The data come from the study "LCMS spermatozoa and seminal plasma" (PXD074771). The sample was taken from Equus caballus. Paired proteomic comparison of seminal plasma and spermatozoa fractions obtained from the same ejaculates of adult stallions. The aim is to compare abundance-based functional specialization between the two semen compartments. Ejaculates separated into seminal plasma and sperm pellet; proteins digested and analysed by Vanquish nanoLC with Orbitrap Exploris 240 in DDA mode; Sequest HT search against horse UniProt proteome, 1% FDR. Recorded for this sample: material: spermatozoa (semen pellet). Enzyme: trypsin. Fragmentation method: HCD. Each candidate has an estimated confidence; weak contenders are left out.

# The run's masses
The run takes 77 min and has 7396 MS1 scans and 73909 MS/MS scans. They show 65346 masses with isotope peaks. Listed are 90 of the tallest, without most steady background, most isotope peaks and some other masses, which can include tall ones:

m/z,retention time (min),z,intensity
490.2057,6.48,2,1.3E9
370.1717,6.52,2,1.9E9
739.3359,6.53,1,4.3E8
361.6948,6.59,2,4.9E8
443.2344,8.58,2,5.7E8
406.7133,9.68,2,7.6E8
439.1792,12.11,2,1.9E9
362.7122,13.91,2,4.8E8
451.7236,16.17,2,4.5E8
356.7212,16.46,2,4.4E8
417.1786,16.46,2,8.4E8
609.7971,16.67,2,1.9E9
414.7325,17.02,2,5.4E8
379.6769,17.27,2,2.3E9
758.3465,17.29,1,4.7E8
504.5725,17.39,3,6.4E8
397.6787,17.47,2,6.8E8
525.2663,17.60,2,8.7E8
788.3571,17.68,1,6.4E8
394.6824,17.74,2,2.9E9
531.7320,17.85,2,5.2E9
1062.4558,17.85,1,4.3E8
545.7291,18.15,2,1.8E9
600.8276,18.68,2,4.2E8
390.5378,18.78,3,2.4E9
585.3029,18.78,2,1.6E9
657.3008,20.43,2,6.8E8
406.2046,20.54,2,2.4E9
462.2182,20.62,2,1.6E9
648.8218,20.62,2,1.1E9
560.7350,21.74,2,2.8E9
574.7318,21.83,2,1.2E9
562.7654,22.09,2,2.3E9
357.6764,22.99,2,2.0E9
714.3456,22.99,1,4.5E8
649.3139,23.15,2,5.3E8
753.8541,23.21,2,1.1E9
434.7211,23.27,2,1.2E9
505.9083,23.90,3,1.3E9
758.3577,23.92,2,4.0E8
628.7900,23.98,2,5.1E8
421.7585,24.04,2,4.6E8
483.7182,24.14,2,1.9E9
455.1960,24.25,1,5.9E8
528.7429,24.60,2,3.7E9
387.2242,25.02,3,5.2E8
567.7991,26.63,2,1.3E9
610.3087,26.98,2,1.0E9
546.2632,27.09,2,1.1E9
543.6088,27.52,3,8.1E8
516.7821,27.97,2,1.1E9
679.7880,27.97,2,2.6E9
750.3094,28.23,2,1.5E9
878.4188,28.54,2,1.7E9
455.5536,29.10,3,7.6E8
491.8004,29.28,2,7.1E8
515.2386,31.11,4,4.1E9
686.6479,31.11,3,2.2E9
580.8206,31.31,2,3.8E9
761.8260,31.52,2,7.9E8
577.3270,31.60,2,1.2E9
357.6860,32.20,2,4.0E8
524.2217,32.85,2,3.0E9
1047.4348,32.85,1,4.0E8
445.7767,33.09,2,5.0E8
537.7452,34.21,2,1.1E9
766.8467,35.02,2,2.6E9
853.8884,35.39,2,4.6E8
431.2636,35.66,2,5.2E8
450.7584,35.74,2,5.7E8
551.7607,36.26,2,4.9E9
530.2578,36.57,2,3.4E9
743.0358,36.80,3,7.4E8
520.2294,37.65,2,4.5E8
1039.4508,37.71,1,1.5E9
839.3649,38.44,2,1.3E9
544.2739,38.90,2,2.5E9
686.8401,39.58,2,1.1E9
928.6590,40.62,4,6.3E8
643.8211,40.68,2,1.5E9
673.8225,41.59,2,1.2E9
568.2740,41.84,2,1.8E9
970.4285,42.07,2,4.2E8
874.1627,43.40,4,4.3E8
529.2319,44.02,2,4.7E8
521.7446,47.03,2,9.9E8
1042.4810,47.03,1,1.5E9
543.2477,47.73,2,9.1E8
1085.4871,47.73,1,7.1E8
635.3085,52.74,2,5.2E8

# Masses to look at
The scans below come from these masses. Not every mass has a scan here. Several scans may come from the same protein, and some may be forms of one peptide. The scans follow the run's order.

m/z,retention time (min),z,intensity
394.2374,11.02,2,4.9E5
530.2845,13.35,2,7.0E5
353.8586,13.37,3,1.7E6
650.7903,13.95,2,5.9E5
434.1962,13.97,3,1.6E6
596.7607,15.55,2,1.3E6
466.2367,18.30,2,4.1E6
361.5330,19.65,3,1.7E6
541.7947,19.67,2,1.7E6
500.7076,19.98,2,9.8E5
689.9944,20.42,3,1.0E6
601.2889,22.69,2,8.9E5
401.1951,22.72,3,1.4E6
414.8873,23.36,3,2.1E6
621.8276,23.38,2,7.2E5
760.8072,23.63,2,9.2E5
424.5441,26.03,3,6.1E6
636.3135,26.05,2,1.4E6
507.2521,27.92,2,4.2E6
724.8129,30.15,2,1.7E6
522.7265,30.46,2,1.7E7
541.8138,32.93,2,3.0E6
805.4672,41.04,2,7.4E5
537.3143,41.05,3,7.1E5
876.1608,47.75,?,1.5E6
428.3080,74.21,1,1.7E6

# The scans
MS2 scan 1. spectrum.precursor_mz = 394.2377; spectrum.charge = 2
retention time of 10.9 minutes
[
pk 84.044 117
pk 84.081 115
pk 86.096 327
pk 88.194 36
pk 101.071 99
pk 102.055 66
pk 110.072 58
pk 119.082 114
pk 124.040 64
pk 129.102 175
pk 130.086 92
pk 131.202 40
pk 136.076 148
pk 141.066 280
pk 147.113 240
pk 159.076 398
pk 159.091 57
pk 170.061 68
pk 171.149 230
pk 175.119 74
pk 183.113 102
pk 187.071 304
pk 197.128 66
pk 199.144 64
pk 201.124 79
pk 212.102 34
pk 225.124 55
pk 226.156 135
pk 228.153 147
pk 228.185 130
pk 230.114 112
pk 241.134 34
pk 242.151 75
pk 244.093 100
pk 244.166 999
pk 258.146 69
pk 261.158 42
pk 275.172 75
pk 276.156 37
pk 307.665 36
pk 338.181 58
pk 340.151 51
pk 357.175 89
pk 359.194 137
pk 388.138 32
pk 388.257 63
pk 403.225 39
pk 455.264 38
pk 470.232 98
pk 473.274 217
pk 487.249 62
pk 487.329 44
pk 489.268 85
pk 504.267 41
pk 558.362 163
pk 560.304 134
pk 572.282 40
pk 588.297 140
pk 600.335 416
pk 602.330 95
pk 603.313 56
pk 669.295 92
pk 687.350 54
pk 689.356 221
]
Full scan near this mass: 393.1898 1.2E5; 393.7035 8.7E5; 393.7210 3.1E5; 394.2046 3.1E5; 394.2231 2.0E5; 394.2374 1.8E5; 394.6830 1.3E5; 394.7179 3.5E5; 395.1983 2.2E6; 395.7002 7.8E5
Plausible peptides:
1. TQAVLQK: very high, 98%
Protein: Coiled-coil domain containing 125 (CCDC125, A0A3Q2L4M5)
Ion assignments: {"84.044": "imm(Q-17)", "84.081": "imm(K-17)", "86.096": "imm(L/I)", "101.071": "imm(Q)", "129.102": "y1-18", "130.086": "y1-17", "147.113": "y1", "212.102": "b2-18", "230.114": "b2", "244.166": "y4^2+", "258.146": "y2-17", "275.172": "y2", "388.257": "y3", "487.329": "y4", "558.362": "y5"}

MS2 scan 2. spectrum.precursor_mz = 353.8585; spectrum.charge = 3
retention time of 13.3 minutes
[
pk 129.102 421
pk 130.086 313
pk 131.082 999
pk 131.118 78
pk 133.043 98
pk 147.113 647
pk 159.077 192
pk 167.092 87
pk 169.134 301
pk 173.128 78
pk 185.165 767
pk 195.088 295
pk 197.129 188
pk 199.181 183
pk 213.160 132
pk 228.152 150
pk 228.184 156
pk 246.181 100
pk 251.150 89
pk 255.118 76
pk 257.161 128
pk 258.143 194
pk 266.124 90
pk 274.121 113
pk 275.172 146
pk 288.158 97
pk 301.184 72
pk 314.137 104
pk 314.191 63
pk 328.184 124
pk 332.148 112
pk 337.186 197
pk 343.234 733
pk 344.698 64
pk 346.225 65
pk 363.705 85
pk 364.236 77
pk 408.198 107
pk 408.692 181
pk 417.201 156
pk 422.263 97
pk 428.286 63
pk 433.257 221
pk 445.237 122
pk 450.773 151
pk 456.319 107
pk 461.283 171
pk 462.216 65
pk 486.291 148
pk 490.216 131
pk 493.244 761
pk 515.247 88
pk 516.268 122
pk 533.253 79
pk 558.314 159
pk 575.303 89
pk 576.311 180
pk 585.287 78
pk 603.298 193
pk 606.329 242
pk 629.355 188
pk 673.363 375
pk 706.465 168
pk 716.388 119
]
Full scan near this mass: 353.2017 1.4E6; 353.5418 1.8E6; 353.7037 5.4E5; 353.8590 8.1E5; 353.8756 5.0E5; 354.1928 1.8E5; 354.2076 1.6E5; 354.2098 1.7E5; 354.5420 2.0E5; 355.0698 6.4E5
Plausible peptides:
1. LLC(cam)PDGTRK: very high, 99%
Protein: Serotransferrin (TF, P27425)
Ion assignments: {"129.102": "y1-18", "130.086": "y1-17", "133.043": "imm(C(cam))", "147.113": "y1", "199.181": "a2", "337.186": "y6^2+", "408.198": "y7-18^2+", "408.692": "y7-17^2+", "417.201": "y7^2+", "461.283": "y4", "576.311": "y5", "673.363": "y6"}

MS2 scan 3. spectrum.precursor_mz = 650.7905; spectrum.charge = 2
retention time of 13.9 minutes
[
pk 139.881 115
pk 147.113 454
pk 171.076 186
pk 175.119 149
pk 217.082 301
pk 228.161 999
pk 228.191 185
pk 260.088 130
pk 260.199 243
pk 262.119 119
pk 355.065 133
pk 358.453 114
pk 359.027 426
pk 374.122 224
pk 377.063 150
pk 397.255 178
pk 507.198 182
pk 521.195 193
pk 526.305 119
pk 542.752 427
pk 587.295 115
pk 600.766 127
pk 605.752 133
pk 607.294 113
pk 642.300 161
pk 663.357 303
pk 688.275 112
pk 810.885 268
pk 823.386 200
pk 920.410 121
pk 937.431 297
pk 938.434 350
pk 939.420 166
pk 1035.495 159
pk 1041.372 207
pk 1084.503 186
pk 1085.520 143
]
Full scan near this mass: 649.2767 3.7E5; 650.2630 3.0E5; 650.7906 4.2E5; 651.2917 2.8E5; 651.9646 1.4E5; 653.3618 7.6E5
Plausible peptides:
1. TDFNC(cam)HEHLK: very high, 99%
Protein: WAP four-disulfide core domain 8 (WFDC8, F6WMJ9)
Ion assignments: {"147.113": "y1", "217.082": "b2", "260.199": "y2", "397.255": "y3", "521.195": "b8^2+", "542.752": "y8^2+", "663.357": "y5", "823.386": "y6", "920.410": "y7-17", "937.431": "y7", "938.434": "y7 iso1", "1041.372": "b8", "1084.503": "y8"}

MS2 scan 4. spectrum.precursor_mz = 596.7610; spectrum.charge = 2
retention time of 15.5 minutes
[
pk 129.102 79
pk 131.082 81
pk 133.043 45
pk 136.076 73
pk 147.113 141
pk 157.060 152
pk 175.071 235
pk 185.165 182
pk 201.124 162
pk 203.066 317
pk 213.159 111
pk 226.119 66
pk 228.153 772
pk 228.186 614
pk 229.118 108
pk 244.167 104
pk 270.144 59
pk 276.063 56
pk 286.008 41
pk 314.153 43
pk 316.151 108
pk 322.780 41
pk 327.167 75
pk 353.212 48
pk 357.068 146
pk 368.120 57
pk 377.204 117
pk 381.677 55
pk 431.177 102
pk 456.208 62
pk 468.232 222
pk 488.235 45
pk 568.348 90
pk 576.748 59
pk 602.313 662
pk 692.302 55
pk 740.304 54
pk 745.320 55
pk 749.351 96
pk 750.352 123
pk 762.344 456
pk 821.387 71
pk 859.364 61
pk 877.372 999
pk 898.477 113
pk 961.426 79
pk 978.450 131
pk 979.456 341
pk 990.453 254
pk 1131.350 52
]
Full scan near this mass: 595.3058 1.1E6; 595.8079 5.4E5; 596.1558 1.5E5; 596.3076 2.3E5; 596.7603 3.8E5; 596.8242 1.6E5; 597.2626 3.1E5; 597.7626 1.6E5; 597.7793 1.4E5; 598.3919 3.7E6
Plausible peptides:
1. SDIDC(cam)PQTEK: very high, 99%
Protein: WAP four-disulfide core domain 8 (WFDC8, F6WMJ9)
Ion assignments: {"129.102": "y1-18", "133.043": "imm(C(cam))", "147.113": "y1", "175.071": "a2", "201.124": "int DI-28", "203.066": "b2", "226.119": "int PQ", "229.118": "int DI", "276.063": "int DC(cam)", "316.151": "b3", "327.167": "int PQT", "377.204": "y3", "381.677": "y6^2+", "431.177": "b4", "456.208": "int PQTE", "488.235": "y4-17", "602.313": "y5", "745.320": "y6-17", "762.344": "y6", "859.364": "y7-18", "877.372": "y7", "990.453": "y8"}

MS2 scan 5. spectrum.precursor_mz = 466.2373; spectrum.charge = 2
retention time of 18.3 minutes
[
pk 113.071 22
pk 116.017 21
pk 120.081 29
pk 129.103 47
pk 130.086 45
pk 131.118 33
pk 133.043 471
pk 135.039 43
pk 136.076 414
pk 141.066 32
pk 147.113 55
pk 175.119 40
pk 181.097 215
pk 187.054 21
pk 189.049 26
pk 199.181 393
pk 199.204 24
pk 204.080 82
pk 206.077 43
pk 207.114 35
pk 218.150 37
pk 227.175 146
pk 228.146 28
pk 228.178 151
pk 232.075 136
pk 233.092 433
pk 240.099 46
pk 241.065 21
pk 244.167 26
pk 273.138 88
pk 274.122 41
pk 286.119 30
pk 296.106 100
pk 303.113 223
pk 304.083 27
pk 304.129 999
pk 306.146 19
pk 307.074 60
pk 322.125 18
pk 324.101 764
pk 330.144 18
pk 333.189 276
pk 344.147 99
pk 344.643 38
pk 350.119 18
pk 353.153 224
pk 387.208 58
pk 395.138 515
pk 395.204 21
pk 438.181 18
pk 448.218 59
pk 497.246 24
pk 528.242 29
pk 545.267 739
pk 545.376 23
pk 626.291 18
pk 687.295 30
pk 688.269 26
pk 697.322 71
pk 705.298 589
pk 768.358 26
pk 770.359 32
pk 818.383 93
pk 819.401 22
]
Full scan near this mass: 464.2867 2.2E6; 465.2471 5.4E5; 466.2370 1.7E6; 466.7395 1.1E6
Relative to scan 2, the neutral mass is about 128.09 Da lighter. Moved by the same mass, divided by the ion's charge: that scan's y4 to 333.189 (y3 here), y5 to 448.218 (y4 here), y6 to 545.267 (y5 here), y6^2+ to 273.138 (y5^2+ here), y7^2+ to 353.153 (y6^2+ here).
Plausible peptides:
1. LLC(cam)PDGTR: very high, 99%
Protein: Serotransferrin (TF, P27425)
Ion assignments: {"133.043": "imm(C(cam))", "175.119": "y1", "199.181": "a2", "227.175": "b2", "273.138": "y5^2+", "333.189": "y3", "344.147": "y6-18^2+", "344.643": "y6-17^2+", "353.153": "y6^2+", "387.208": "b3", "448.218": "y4", "528.242": "y5-17", "545.267": "y5", "687.295": "y6-18", "688.269": "y6-17", "705.298": "y6", "818.383": "y7"}

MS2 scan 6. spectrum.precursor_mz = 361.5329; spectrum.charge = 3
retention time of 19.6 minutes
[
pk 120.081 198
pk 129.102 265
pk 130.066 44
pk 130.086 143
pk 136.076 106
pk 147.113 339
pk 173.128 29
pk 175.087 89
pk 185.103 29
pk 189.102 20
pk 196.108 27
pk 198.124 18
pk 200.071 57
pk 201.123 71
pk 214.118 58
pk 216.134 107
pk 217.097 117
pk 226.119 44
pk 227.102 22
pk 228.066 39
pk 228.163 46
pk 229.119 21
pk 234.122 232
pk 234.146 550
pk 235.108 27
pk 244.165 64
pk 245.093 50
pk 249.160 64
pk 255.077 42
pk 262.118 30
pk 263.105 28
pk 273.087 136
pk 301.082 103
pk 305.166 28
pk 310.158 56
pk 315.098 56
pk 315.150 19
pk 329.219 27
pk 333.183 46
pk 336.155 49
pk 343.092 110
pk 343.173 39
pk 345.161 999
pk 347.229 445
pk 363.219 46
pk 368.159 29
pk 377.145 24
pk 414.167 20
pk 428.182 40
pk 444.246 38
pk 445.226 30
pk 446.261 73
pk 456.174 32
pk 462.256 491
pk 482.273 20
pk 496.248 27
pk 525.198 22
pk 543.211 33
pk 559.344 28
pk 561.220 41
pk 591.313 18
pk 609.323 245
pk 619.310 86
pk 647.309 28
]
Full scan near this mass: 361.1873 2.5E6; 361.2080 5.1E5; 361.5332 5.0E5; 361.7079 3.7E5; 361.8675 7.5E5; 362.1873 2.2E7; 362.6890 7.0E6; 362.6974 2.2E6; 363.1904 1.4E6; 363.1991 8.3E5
Plausible peptides:
1. EDIRPEVPK: high, 90%
Protein: Serotransferrin (TF, P27425)
Ion assignments: {"129.102": "y1-18", "130.086": "y1-17", "147.113": "y1", "244.165": "y2", "363.219": "y6^2+", "496.248": "b4-18"}

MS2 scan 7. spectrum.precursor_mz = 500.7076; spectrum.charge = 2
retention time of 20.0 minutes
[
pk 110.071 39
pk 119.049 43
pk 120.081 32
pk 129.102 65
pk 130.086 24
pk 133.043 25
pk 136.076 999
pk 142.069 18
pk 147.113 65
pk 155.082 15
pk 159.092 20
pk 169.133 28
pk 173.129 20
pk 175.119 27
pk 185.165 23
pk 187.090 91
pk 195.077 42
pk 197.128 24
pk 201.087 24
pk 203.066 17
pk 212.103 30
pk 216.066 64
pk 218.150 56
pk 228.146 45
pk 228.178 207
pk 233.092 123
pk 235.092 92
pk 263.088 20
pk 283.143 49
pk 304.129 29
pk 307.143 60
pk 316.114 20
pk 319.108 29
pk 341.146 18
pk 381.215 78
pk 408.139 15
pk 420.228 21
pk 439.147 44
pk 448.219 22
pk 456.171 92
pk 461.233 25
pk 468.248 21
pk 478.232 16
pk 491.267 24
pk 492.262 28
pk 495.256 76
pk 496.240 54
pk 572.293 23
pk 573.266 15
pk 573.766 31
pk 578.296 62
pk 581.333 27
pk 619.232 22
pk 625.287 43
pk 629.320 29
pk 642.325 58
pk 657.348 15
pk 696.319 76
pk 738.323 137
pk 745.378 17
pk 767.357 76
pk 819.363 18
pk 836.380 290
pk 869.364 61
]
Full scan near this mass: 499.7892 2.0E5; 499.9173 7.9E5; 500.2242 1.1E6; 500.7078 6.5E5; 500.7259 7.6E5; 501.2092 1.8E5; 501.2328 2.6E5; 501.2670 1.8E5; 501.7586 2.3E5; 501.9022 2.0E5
Plausible peptides:
1. MMC(cam)SALC(cam)K: high, 90%
Protein: WAP four-disulfide core domain 8 (WFDC8, F6WMJ9)
Ion assignments: {"129.102": "y1-18", "130.086": "y1-17", "133.043": "imm(C(cam))", "147.113": "y1", "235.092": "a2", "263.088": "b2", "307.143": "y2", "420.228": "y3", "491.267": "y4", "578.296": "y5", "738.323": "y6", "869.364": "y7"}

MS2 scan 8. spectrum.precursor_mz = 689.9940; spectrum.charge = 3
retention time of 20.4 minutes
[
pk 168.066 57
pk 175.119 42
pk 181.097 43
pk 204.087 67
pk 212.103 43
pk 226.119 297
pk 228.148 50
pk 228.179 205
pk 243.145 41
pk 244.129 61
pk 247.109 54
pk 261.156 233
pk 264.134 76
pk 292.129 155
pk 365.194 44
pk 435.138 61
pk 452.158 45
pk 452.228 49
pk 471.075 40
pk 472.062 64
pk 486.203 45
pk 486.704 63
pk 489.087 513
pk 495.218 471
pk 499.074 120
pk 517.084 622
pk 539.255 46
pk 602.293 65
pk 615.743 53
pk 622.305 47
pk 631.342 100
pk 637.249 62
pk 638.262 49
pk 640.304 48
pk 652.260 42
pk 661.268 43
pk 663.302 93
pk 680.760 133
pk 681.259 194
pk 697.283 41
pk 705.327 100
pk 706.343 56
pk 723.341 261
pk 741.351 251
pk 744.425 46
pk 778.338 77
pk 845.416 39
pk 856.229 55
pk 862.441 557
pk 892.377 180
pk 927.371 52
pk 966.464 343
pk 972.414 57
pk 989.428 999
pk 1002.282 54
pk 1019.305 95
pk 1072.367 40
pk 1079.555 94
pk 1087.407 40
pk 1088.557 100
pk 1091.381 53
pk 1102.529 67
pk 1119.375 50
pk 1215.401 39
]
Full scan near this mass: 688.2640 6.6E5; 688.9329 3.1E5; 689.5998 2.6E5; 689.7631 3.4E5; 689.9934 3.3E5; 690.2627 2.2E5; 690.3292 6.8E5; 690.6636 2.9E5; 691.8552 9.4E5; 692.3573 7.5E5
Plausible peptides:
1. NIHSSTTPQIPNDSNASER: very high, 99%
Protein: Solute carrier family 9 member B1 (SLC9B1, F6SVC3)
Ion assignments: {"175.119": "y1", "365.194": "b3", "452.228": "b4", "486.704": "y9-17^2+", "495.218": "y9^2+", "539.255": "b5", "622.305": "b6-18", "640.304": "b6", "663.302": "y6", "723.341": "b7-18", "741.351": "b7", "778.338": "y7", "892.377": "y8", "966.464": "b9", "972.414": "y9-17", "989.428": "y9", "1079.555": "b10", "1102.529": "y10"}

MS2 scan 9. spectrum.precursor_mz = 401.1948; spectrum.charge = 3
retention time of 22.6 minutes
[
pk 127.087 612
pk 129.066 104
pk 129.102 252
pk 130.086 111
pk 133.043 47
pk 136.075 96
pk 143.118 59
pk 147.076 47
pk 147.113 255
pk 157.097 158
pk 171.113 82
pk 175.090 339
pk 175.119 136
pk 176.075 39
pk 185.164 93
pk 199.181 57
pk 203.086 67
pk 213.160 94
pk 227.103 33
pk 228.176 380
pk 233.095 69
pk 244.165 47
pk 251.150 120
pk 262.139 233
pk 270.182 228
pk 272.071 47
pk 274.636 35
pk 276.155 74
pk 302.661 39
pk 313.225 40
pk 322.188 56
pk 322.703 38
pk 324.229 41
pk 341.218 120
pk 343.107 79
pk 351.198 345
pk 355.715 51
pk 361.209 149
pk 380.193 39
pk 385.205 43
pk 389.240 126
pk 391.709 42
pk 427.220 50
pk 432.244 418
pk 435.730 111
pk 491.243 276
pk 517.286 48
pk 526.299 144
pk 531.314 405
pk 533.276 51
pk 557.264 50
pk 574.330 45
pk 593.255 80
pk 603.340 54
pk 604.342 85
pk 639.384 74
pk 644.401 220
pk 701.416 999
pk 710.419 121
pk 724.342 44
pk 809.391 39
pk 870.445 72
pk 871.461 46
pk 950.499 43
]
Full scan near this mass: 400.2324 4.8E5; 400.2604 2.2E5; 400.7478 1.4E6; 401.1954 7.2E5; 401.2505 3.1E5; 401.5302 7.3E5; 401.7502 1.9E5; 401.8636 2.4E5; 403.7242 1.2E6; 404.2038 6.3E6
Plausible peptides:
1. AMEC(cam)ALHLEK: very high, 99%
Protein: Ferritin heavy chain (FTH1, Q8MIP0)
Ion assignments: {"129.102": "y1-18", "130.086": "y1-17", "133.043": "imm(C(cam))", "147.113": "y1", "175.090": "a2", "203.086": "b2", "276.155": "y2", "322.188": "int ALH", "355.715": "y6^2+", "380.193": "int HLE", "389.240": "y3", "427.220": "y7-17^2+", "435.730": "y7^2+", "491.243": "y8-18^2+", "526.299": "y4", "557.264": "y9-17^2+", "639.384": "y5", "710.419": "y6", "870.445": "y7"}
Probably mixed in: VGLVAVDK (2+, m/z 400.75): b2 157.097, y2 262.139, b3 270.182, y3 361.209, y4 432.244, y5 531.314, y6 644.401, y7 701.416

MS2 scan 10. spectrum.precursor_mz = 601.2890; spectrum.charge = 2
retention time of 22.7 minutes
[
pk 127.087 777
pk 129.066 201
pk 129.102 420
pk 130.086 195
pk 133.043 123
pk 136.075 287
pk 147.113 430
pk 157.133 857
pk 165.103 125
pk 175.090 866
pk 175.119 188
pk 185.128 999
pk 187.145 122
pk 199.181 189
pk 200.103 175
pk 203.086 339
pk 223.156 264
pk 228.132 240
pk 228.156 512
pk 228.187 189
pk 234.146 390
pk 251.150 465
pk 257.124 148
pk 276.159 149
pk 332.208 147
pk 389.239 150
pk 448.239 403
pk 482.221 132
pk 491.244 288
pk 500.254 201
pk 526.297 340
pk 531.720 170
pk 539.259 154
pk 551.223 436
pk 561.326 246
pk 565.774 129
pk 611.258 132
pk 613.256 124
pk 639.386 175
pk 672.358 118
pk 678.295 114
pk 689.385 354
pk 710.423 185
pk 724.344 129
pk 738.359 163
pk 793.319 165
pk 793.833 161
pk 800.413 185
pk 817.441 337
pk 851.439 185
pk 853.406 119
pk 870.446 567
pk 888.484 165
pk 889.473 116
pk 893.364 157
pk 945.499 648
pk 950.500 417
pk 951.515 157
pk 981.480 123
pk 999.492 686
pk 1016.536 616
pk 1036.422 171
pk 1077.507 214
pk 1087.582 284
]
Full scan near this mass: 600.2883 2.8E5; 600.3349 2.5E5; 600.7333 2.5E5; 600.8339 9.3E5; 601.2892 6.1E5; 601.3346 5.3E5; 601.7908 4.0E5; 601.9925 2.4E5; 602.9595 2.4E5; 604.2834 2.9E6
The same neutral mass as scan 9, at another charge and at about the same time. The peaks in common include scan 9's b2, y1, y2, y3, y4, y5, y6 and y7.
Plausible peptides:
1. AMEC(cam)ALHLEK: very high, 99%
Protein: Ferritin heavy chain (FTH1, Q8MIP0)
Ion assignments: {"129.102": "y1-18", "130.086": "y1-17", "133.043": "imm(C(cam))", "147.113": "y1", "175.090": "a2", "203.086": "b2", "276.159": "y2", "389.239": "y3", "482.221": "int C(cam)ALH", "491.244": "y8-18^2+", "500.254": "y8^2+", "526.297": "y4", "565.774": "y9^2+", "639.386": "y5", "710.423": "y6", "870.446": "y7", "981.480": "y8-18", "999.492": "y8"}
Probably mixed in: LAAGAQQIDVSK (2+, m/z 600.83): b2 185.128, y2 234.146, y4 448.239, y5 561.326, y6 689.385, y7 817.441, y8 888.484, y9 945.499, y10 1016.536, y11 1087.582

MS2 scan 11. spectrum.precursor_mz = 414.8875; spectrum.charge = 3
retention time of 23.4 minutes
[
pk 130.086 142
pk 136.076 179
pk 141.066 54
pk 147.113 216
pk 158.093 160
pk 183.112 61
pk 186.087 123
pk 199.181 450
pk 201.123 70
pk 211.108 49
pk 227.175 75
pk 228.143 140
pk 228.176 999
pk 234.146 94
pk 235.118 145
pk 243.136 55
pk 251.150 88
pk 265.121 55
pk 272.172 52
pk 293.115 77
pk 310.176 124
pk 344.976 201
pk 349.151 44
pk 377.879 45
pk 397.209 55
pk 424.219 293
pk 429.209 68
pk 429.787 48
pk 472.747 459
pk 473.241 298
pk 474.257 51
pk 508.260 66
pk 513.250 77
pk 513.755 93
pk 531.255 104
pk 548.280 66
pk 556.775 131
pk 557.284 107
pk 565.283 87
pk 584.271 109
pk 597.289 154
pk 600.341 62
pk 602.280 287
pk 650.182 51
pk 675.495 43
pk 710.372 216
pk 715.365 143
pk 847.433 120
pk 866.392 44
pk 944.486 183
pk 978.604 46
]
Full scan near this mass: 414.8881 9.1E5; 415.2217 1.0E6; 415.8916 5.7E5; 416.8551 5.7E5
Plausible peptides:
1. INAPHLEAYSK: very high, 99%
Protein: Solute carrier family 9 member B1 (SLC9B1, F6SVC3)
Ion assignments: {"130.086": "y1-17", "136.076": "imm(Y)", "147.113": "y1", "211.108": "b2-17", "234.146": "y2", "397.209": "y3", "424.219": "y7^2+", "472.747": "y8^2+", "508.260": "y9^2+", "548.280": "int PHLEA", "556.775": "y10-17^2+", "565.283": "y10^2+", "597.289": "y5", "710.372": "y6", "847.433": "y7", "944.486": "y8"}

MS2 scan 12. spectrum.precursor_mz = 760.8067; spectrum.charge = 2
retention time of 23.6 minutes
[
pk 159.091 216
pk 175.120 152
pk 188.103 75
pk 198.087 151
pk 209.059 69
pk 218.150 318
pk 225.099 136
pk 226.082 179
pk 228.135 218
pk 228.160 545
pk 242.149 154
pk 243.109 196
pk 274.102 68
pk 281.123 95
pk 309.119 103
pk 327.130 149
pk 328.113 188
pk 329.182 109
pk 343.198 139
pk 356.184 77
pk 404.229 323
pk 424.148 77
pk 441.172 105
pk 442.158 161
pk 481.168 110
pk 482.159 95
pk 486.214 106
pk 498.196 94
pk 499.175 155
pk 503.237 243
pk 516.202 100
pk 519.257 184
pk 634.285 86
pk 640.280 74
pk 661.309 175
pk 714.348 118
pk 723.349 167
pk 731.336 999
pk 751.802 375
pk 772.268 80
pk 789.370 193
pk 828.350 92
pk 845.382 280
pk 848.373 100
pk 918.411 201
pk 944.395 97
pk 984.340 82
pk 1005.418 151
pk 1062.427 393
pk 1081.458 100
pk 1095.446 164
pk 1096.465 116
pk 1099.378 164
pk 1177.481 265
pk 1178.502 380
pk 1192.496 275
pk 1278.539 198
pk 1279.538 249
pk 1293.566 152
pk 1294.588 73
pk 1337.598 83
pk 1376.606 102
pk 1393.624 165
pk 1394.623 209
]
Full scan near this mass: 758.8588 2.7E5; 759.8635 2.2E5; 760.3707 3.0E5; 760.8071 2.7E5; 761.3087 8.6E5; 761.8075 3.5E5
Plausible peptides:
1. QNTDGC(cam)NPDDWAK: very high, 99%
Protein: a variant or close relative of Serotransferrin (TF, P27425)
Ion assignments: {"159.091": "imm(W)", "218.150": "y2", "225.099": "b2-18", "226.082": "b2-17", "243.109": "b2", "274.102": "int TDG", "327.130": "b3-17", "328.113": "int PDD", "404.229": "y3", "441.172": "b4-18", "442.158": "b4-17", "498.196": "b5-18", "499.175": "b5-17", "516.202": "b5", "519.257": "y4", "634.285": "y5", "731.336": "y6", "751.802": "prec-18^2+", "772.268": "b7-18", "828.350": "y7-17", "845.382": "y7", "984.340": "b9-18", "1005.418": "y8", "1062.427": "y9", "1099.378": "b10-18"}

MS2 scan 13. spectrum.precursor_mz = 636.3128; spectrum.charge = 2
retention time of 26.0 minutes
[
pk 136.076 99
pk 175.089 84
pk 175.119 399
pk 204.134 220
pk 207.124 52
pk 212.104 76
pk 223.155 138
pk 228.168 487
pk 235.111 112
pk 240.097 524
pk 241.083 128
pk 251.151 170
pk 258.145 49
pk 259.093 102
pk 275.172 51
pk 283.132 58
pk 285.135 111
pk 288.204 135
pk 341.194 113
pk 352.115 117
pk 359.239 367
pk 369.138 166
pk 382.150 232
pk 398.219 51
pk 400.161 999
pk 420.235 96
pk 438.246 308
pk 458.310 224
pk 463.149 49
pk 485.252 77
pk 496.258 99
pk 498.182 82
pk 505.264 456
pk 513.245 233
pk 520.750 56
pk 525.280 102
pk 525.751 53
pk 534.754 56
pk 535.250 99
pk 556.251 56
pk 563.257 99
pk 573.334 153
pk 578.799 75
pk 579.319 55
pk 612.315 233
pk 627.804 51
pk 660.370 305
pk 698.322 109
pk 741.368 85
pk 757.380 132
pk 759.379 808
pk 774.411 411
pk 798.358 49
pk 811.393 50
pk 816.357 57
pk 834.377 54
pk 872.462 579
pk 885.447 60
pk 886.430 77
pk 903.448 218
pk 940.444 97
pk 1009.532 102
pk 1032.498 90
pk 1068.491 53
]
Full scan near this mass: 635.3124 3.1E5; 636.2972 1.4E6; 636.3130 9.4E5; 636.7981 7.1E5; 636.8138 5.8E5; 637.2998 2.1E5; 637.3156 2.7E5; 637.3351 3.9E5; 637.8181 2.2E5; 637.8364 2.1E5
Plausible peptides:
1. DFHLFSSPHGK: very high, 99%
Protein: Serotransferrin (TF, P27425)
Ion assignments: {"204.134": "y2", "223.155": "int HL-28", "235.111": "a2", "251.151": "int HL", "285.135": "int FH", "341.194": "y3", "382.150": "b3-18", "398.219": "int FHL", "400.161": "b3", "420.235": "y4-18", "438.246": "y4", "485.252": "a4", "496.258": "y9-18^2+", "505.264": "y9^2+", "513.245": "b4", "525.280": "y5", "534.754": "b9^2+", "563.257": "b10^2+", "578.799": "y10^2+", "612.315": "y6", "627.804": "prec-17^2+", "741.368": "y7-18", "759.379": "y7", "834.377": "b7", "872.462": "y8", "1068.491": "b9"}

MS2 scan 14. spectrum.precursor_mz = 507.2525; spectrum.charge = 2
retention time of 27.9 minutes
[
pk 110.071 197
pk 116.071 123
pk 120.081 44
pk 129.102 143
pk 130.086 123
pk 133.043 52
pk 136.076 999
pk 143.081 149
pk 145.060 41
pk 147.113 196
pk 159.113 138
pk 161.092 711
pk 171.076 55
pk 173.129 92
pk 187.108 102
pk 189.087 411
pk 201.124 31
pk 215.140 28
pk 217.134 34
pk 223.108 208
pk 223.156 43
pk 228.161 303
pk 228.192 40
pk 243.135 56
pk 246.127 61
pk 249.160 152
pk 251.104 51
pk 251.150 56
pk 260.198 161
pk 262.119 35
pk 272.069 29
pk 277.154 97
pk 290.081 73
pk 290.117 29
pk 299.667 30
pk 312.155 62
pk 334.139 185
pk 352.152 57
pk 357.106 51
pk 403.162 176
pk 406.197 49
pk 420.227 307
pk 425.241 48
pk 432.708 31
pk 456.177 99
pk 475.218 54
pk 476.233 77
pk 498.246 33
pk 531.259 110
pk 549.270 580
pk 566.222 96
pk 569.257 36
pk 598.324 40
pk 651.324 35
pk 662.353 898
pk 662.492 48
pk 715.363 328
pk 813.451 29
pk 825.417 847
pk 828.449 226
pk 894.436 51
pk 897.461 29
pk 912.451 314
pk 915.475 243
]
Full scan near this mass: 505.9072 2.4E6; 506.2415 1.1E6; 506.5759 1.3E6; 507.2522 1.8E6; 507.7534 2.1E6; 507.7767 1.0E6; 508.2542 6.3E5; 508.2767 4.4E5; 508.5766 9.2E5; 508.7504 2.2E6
Plausible peptides:
1. TSYLEC(cam)IK: very high, 99%
Protein: Serotransferrin (TF, P27425)
Ion assignments: {"129.102": "y1-18", "130.086": "y1-17", "133.043": "imm(C(cam))", "136.076": "imm(Y)", "147.113": "y1", "161.092": "a2", "171.076": "b2-18", "189.087": "b2", "215.140": "int LE-28", "223.108": "int SY-28", "243.135": "int LE", "249.160": "int YL-28", "251.104": "int SY", "260.198": "y2", "272.069": "int EC(cam)-18", "277.154": "int YL", "290.081": "int EC(cam)", "334.139": "b3-18", "352.152": "b3", "403.162": "int LEC(cam)", "406.197": "int YLE", "420.227": "y3", "498.246": "prec-18^2+", "531.259": "y4-18", "549.270": "y4", "662.353": "y5", "825.417": "y6", "894.436": "y7-18", "912.451": "y7"}

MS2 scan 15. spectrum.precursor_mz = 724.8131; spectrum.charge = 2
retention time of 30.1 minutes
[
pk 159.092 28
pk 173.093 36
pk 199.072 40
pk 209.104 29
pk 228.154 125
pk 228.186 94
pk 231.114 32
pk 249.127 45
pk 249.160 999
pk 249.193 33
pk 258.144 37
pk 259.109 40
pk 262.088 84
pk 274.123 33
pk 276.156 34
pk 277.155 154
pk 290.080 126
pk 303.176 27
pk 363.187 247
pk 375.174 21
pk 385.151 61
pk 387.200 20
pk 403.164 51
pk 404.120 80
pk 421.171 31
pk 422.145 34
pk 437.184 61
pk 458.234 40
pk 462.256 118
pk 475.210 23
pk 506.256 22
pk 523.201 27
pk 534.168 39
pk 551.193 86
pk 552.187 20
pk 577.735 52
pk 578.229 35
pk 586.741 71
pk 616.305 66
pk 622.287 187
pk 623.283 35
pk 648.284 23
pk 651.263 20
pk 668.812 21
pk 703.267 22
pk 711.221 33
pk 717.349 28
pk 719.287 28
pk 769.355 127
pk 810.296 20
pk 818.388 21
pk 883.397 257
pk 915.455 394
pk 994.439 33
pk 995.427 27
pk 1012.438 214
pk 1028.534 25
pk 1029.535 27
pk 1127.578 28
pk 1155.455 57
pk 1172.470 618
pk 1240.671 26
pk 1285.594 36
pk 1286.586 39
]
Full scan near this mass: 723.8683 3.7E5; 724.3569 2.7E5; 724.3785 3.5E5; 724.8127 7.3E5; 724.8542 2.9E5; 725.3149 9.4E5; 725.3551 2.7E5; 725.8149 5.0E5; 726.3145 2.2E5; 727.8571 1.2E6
Plausible peptides:
1. YIC(cam)ENFC(cam)VSEK: very high, 99%
Protein: BPTI/Kunitz inhibitor domain-containing protein (A0A3Q2HI63)
Ion assignments: {"249.160": "a2", "258.144": "y2-18", "262.088": "int C(cam)E-28", "274.123": "int IC(cam)", "276.156": "y2", "277.155": "b2", "290.080": "int C(cam)E", "363.187": "y3", "385.151": "int IC(cam)E-18", "403.164": "int IC(cam)E", "404.120": "int C(cam)EN", "437.184": "b3", "462.256": "y4", "551.193": "int C(cam)ENF", "577.735": "y9-18^2+", "578.229": "y9-17^2+", "586.741": "y9^2+", "622.287": "y5", "769.355": "y6", "883.397": "y7", "994.439": "y8-18", "1012.438": "y8", "1155.455": "b9-18", "1172.470": "y9"}
Probably mixed in: EFGSLPTTPSEQR (2+, m/z 724.85): y2 303.176, b4 421.171, y5 616.305, y6 717.349, y8 915.455, y9 1028.534

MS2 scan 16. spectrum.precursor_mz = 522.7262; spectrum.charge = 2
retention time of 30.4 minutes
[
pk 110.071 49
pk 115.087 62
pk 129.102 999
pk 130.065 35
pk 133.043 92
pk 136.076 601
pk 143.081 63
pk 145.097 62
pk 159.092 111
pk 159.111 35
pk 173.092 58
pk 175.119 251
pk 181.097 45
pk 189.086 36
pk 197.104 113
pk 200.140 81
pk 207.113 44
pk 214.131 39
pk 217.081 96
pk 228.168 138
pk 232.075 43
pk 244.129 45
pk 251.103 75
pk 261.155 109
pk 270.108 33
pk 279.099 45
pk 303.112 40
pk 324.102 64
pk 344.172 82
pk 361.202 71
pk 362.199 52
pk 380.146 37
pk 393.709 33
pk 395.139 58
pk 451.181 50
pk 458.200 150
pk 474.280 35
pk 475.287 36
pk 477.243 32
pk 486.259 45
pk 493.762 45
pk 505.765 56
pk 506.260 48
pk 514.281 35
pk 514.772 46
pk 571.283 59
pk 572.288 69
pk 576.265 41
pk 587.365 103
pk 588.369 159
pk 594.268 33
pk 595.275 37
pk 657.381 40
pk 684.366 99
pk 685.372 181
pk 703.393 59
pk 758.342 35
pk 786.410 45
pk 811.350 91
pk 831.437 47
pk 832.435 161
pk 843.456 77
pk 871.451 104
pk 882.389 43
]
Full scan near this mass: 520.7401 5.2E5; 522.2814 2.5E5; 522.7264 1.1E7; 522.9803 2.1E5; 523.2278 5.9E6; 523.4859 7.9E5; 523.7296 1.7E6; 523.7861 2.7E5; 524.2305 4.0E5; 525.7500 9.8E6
Plausible peptides: no peptide assigned

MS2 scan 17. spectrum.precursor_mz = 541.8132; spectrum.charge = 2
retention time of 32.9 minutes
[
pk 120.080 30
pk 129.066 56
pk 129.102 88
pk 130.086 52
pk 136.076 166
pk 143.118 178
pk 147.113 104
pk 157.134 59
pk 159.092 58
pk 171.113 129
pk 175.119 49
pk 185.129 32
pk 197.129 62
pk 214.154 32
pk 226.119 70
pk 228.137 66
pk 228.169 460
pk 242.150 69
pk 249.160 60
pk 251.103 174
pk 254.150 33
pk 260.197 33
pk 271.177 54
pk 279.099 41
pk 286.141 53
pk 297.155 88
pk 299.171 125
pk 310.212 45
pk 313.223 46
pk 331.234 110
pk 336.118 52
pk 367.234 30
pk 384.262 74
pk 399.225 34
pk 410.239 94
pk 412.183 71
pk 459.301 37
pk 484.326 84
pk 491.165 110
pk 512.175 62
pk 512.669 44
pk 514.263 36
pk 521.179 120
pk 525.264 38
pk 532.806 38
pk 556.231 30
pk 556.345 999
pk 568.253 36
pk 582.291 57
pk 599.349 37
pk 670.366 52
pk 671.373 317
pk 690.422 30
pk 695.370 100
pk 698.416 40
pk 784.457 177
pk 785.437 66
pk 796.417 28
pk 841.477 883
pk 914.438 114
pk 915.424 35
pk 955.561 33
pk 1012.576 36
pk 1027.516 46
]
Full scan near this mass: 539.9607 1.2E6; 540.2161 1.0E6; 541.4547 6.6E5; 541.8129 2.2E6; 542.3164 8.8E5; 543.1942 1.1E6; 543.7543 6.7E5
Plausible peptides:
1. AGLGLDPQALK: very high, 99%
Protein: Solute carrier family 9 member B1 (SLC9B1, F6SVC3)
Ion assignments: {"129.066": "b2", "129.102": "y1-18", "130.086": "y1-17", "143.118": "int GL-28", "147.113": "y1", "157.134": "int AL-28", "171.113": "int GL", "185.129": "int AL", "214.154": "a3", "226.119": "int PQ", "242.150": "b3", "260.197": "y2", "271.177": "a4", "286.141": "int GLD", "297.155": "int PQA", "299.171": "b4", "313.223": "y3-18", "331.234": "y3", "399.225": "int LGLD", "410.239": "int PQAL", "412.183": "int DPQA", "532.806": "prec-18^2+", "556.345": "y5", "671.373": "y6", "784.457": "y7", "841.477": "y8"}

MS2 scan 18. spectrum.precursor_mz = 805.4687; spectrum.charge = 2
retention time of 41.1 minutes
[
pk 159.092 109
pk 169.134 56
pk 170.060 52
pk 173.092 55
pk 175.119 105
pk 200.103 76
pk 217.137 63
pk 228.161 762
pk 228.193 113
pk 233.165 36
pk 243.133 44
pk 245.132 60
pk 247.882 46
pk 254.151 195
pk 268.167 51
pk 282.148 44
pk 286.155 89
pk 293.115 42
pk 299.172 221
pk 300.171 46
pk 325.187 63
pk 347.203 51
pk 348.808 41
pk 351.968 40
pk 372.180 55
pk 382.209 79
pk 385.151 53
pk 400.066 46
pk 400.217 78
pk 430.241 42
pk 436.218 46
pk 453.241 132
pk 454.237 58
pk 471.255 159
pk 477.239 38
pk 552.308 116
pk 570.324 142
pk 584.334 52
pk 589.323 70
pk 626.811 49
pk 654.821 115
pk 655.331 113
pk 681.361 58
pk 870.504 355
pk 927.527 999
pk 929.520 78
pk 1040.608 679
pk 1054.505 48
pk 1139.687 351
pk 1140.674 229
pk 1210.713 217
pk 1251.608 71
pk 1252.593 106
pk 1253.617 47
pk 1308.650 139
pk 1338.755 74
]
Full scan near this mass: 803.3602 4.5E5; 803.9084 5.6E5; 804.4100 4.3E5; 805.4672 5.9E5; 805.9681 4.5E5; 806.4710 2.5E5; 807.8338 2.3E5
Plausible peptides:
1. ATVQAVLGPLALETAR: very high, 99%
Protein: Solute carrier family 9 member B1 (SLC9B1, F6SVC3)
Ion assignments: {"173.092": "b2", "175.119": "y1", "200.103": "int QA", "243.133": "int LE", "254.151": "b3-18", "268.167": "int LGP", "299.172": "int VQA", "347.203": "y3", "382.209": "b4-18", "400.217": "b4", "453.241": "b5-18", "471.255": "b5", "552.308": "b6-18", "570.324": "b6", "870.504": "y8", "927.527": "y9", "1040.608": "y10", "1210.713": "y12"}

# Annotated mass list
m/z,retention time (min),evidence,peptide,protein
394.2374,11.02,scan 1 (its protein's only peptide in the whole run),TQAVLQK,CCDC125 (rests on one peptide)
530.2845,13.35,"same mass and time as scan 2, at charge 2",LLC(cam)PDGTRK,TF
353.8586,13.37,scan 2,LLC(cam)PDGTRK,TF
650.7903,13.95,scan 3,TDFNC(cam)HEHLK,WFDC8
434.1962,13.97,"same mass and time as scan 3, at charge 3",TDFNC(cam)HEHLK,WFDC8
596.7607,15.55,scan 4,SDIDC(cam)PQTEK,WFDC8
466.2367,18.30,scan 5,LLC(cam)PDGTR,TF
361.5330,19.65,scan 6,EDIRPEVPK,TF
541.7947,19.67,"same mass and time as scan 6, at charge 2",EDIRPEVPK,TF
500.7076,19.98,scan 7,MMC(cam)SALC(cam)K,WFDC8
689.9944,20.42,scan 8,NIHSSTTPQIPNDSNASER,SLC9B1
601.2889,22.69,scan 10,AMEC(cam)ALHLEK,FTH1
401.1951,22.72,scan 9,AMEC(cam)ALHLEK,FTH1
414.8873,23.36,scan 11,INAPHLEAYSK,SLC9B1
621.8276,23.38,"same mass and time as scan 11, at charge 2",INAPHLEAYSK,SLC9B1
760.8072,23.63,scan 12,QNTDGC(cam)NPDDWAK,a variant or close relative of TF
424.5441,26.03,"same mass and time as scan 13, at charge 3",DFHLFSSPHGK,TF
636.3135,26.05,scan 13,DFHLFSSPHGK,TF
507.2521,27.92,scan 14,TSYLEC(cam)IK,TF
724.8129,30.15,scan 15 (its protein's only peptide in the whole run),YIC(cam)ENFC(cam)VSEK,BPTI/Kunitz inhibitor domain-containing protein (A0A3Q2HI63) (rests on one peptide)
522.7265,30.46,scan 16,unknown,-
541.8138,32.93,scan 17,AGLGLDPQALK,SLC9B1
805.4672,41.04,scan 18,ATVQAVLGPLALETAR,SLC9B1
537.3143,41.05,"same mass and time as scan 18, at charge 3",ATVQAVLGPLALETAR,SLC9B1
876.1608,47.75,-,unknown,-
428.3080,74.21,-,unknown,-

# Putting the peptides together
- Scans 2, 5, 6, 12, 13 and 14: 6 peptides of Serotransferrin (TF, P27425) or of its close relatives.
- Scans 3, 4 and 7: 3 peptides of WAP four-disulfide core domain 8 (WFDC8, F6WMJ9). These scans cover residues 67-76 and 162-179 of its 240 residues.
- Scans 8, 11, 17 and 18: 4 peptides of Solute carrier family 9 member B1 (SLC9B1, F6SVC3). These scans cover residues 15-33, 167-177 and 440-466 of its 513 residues.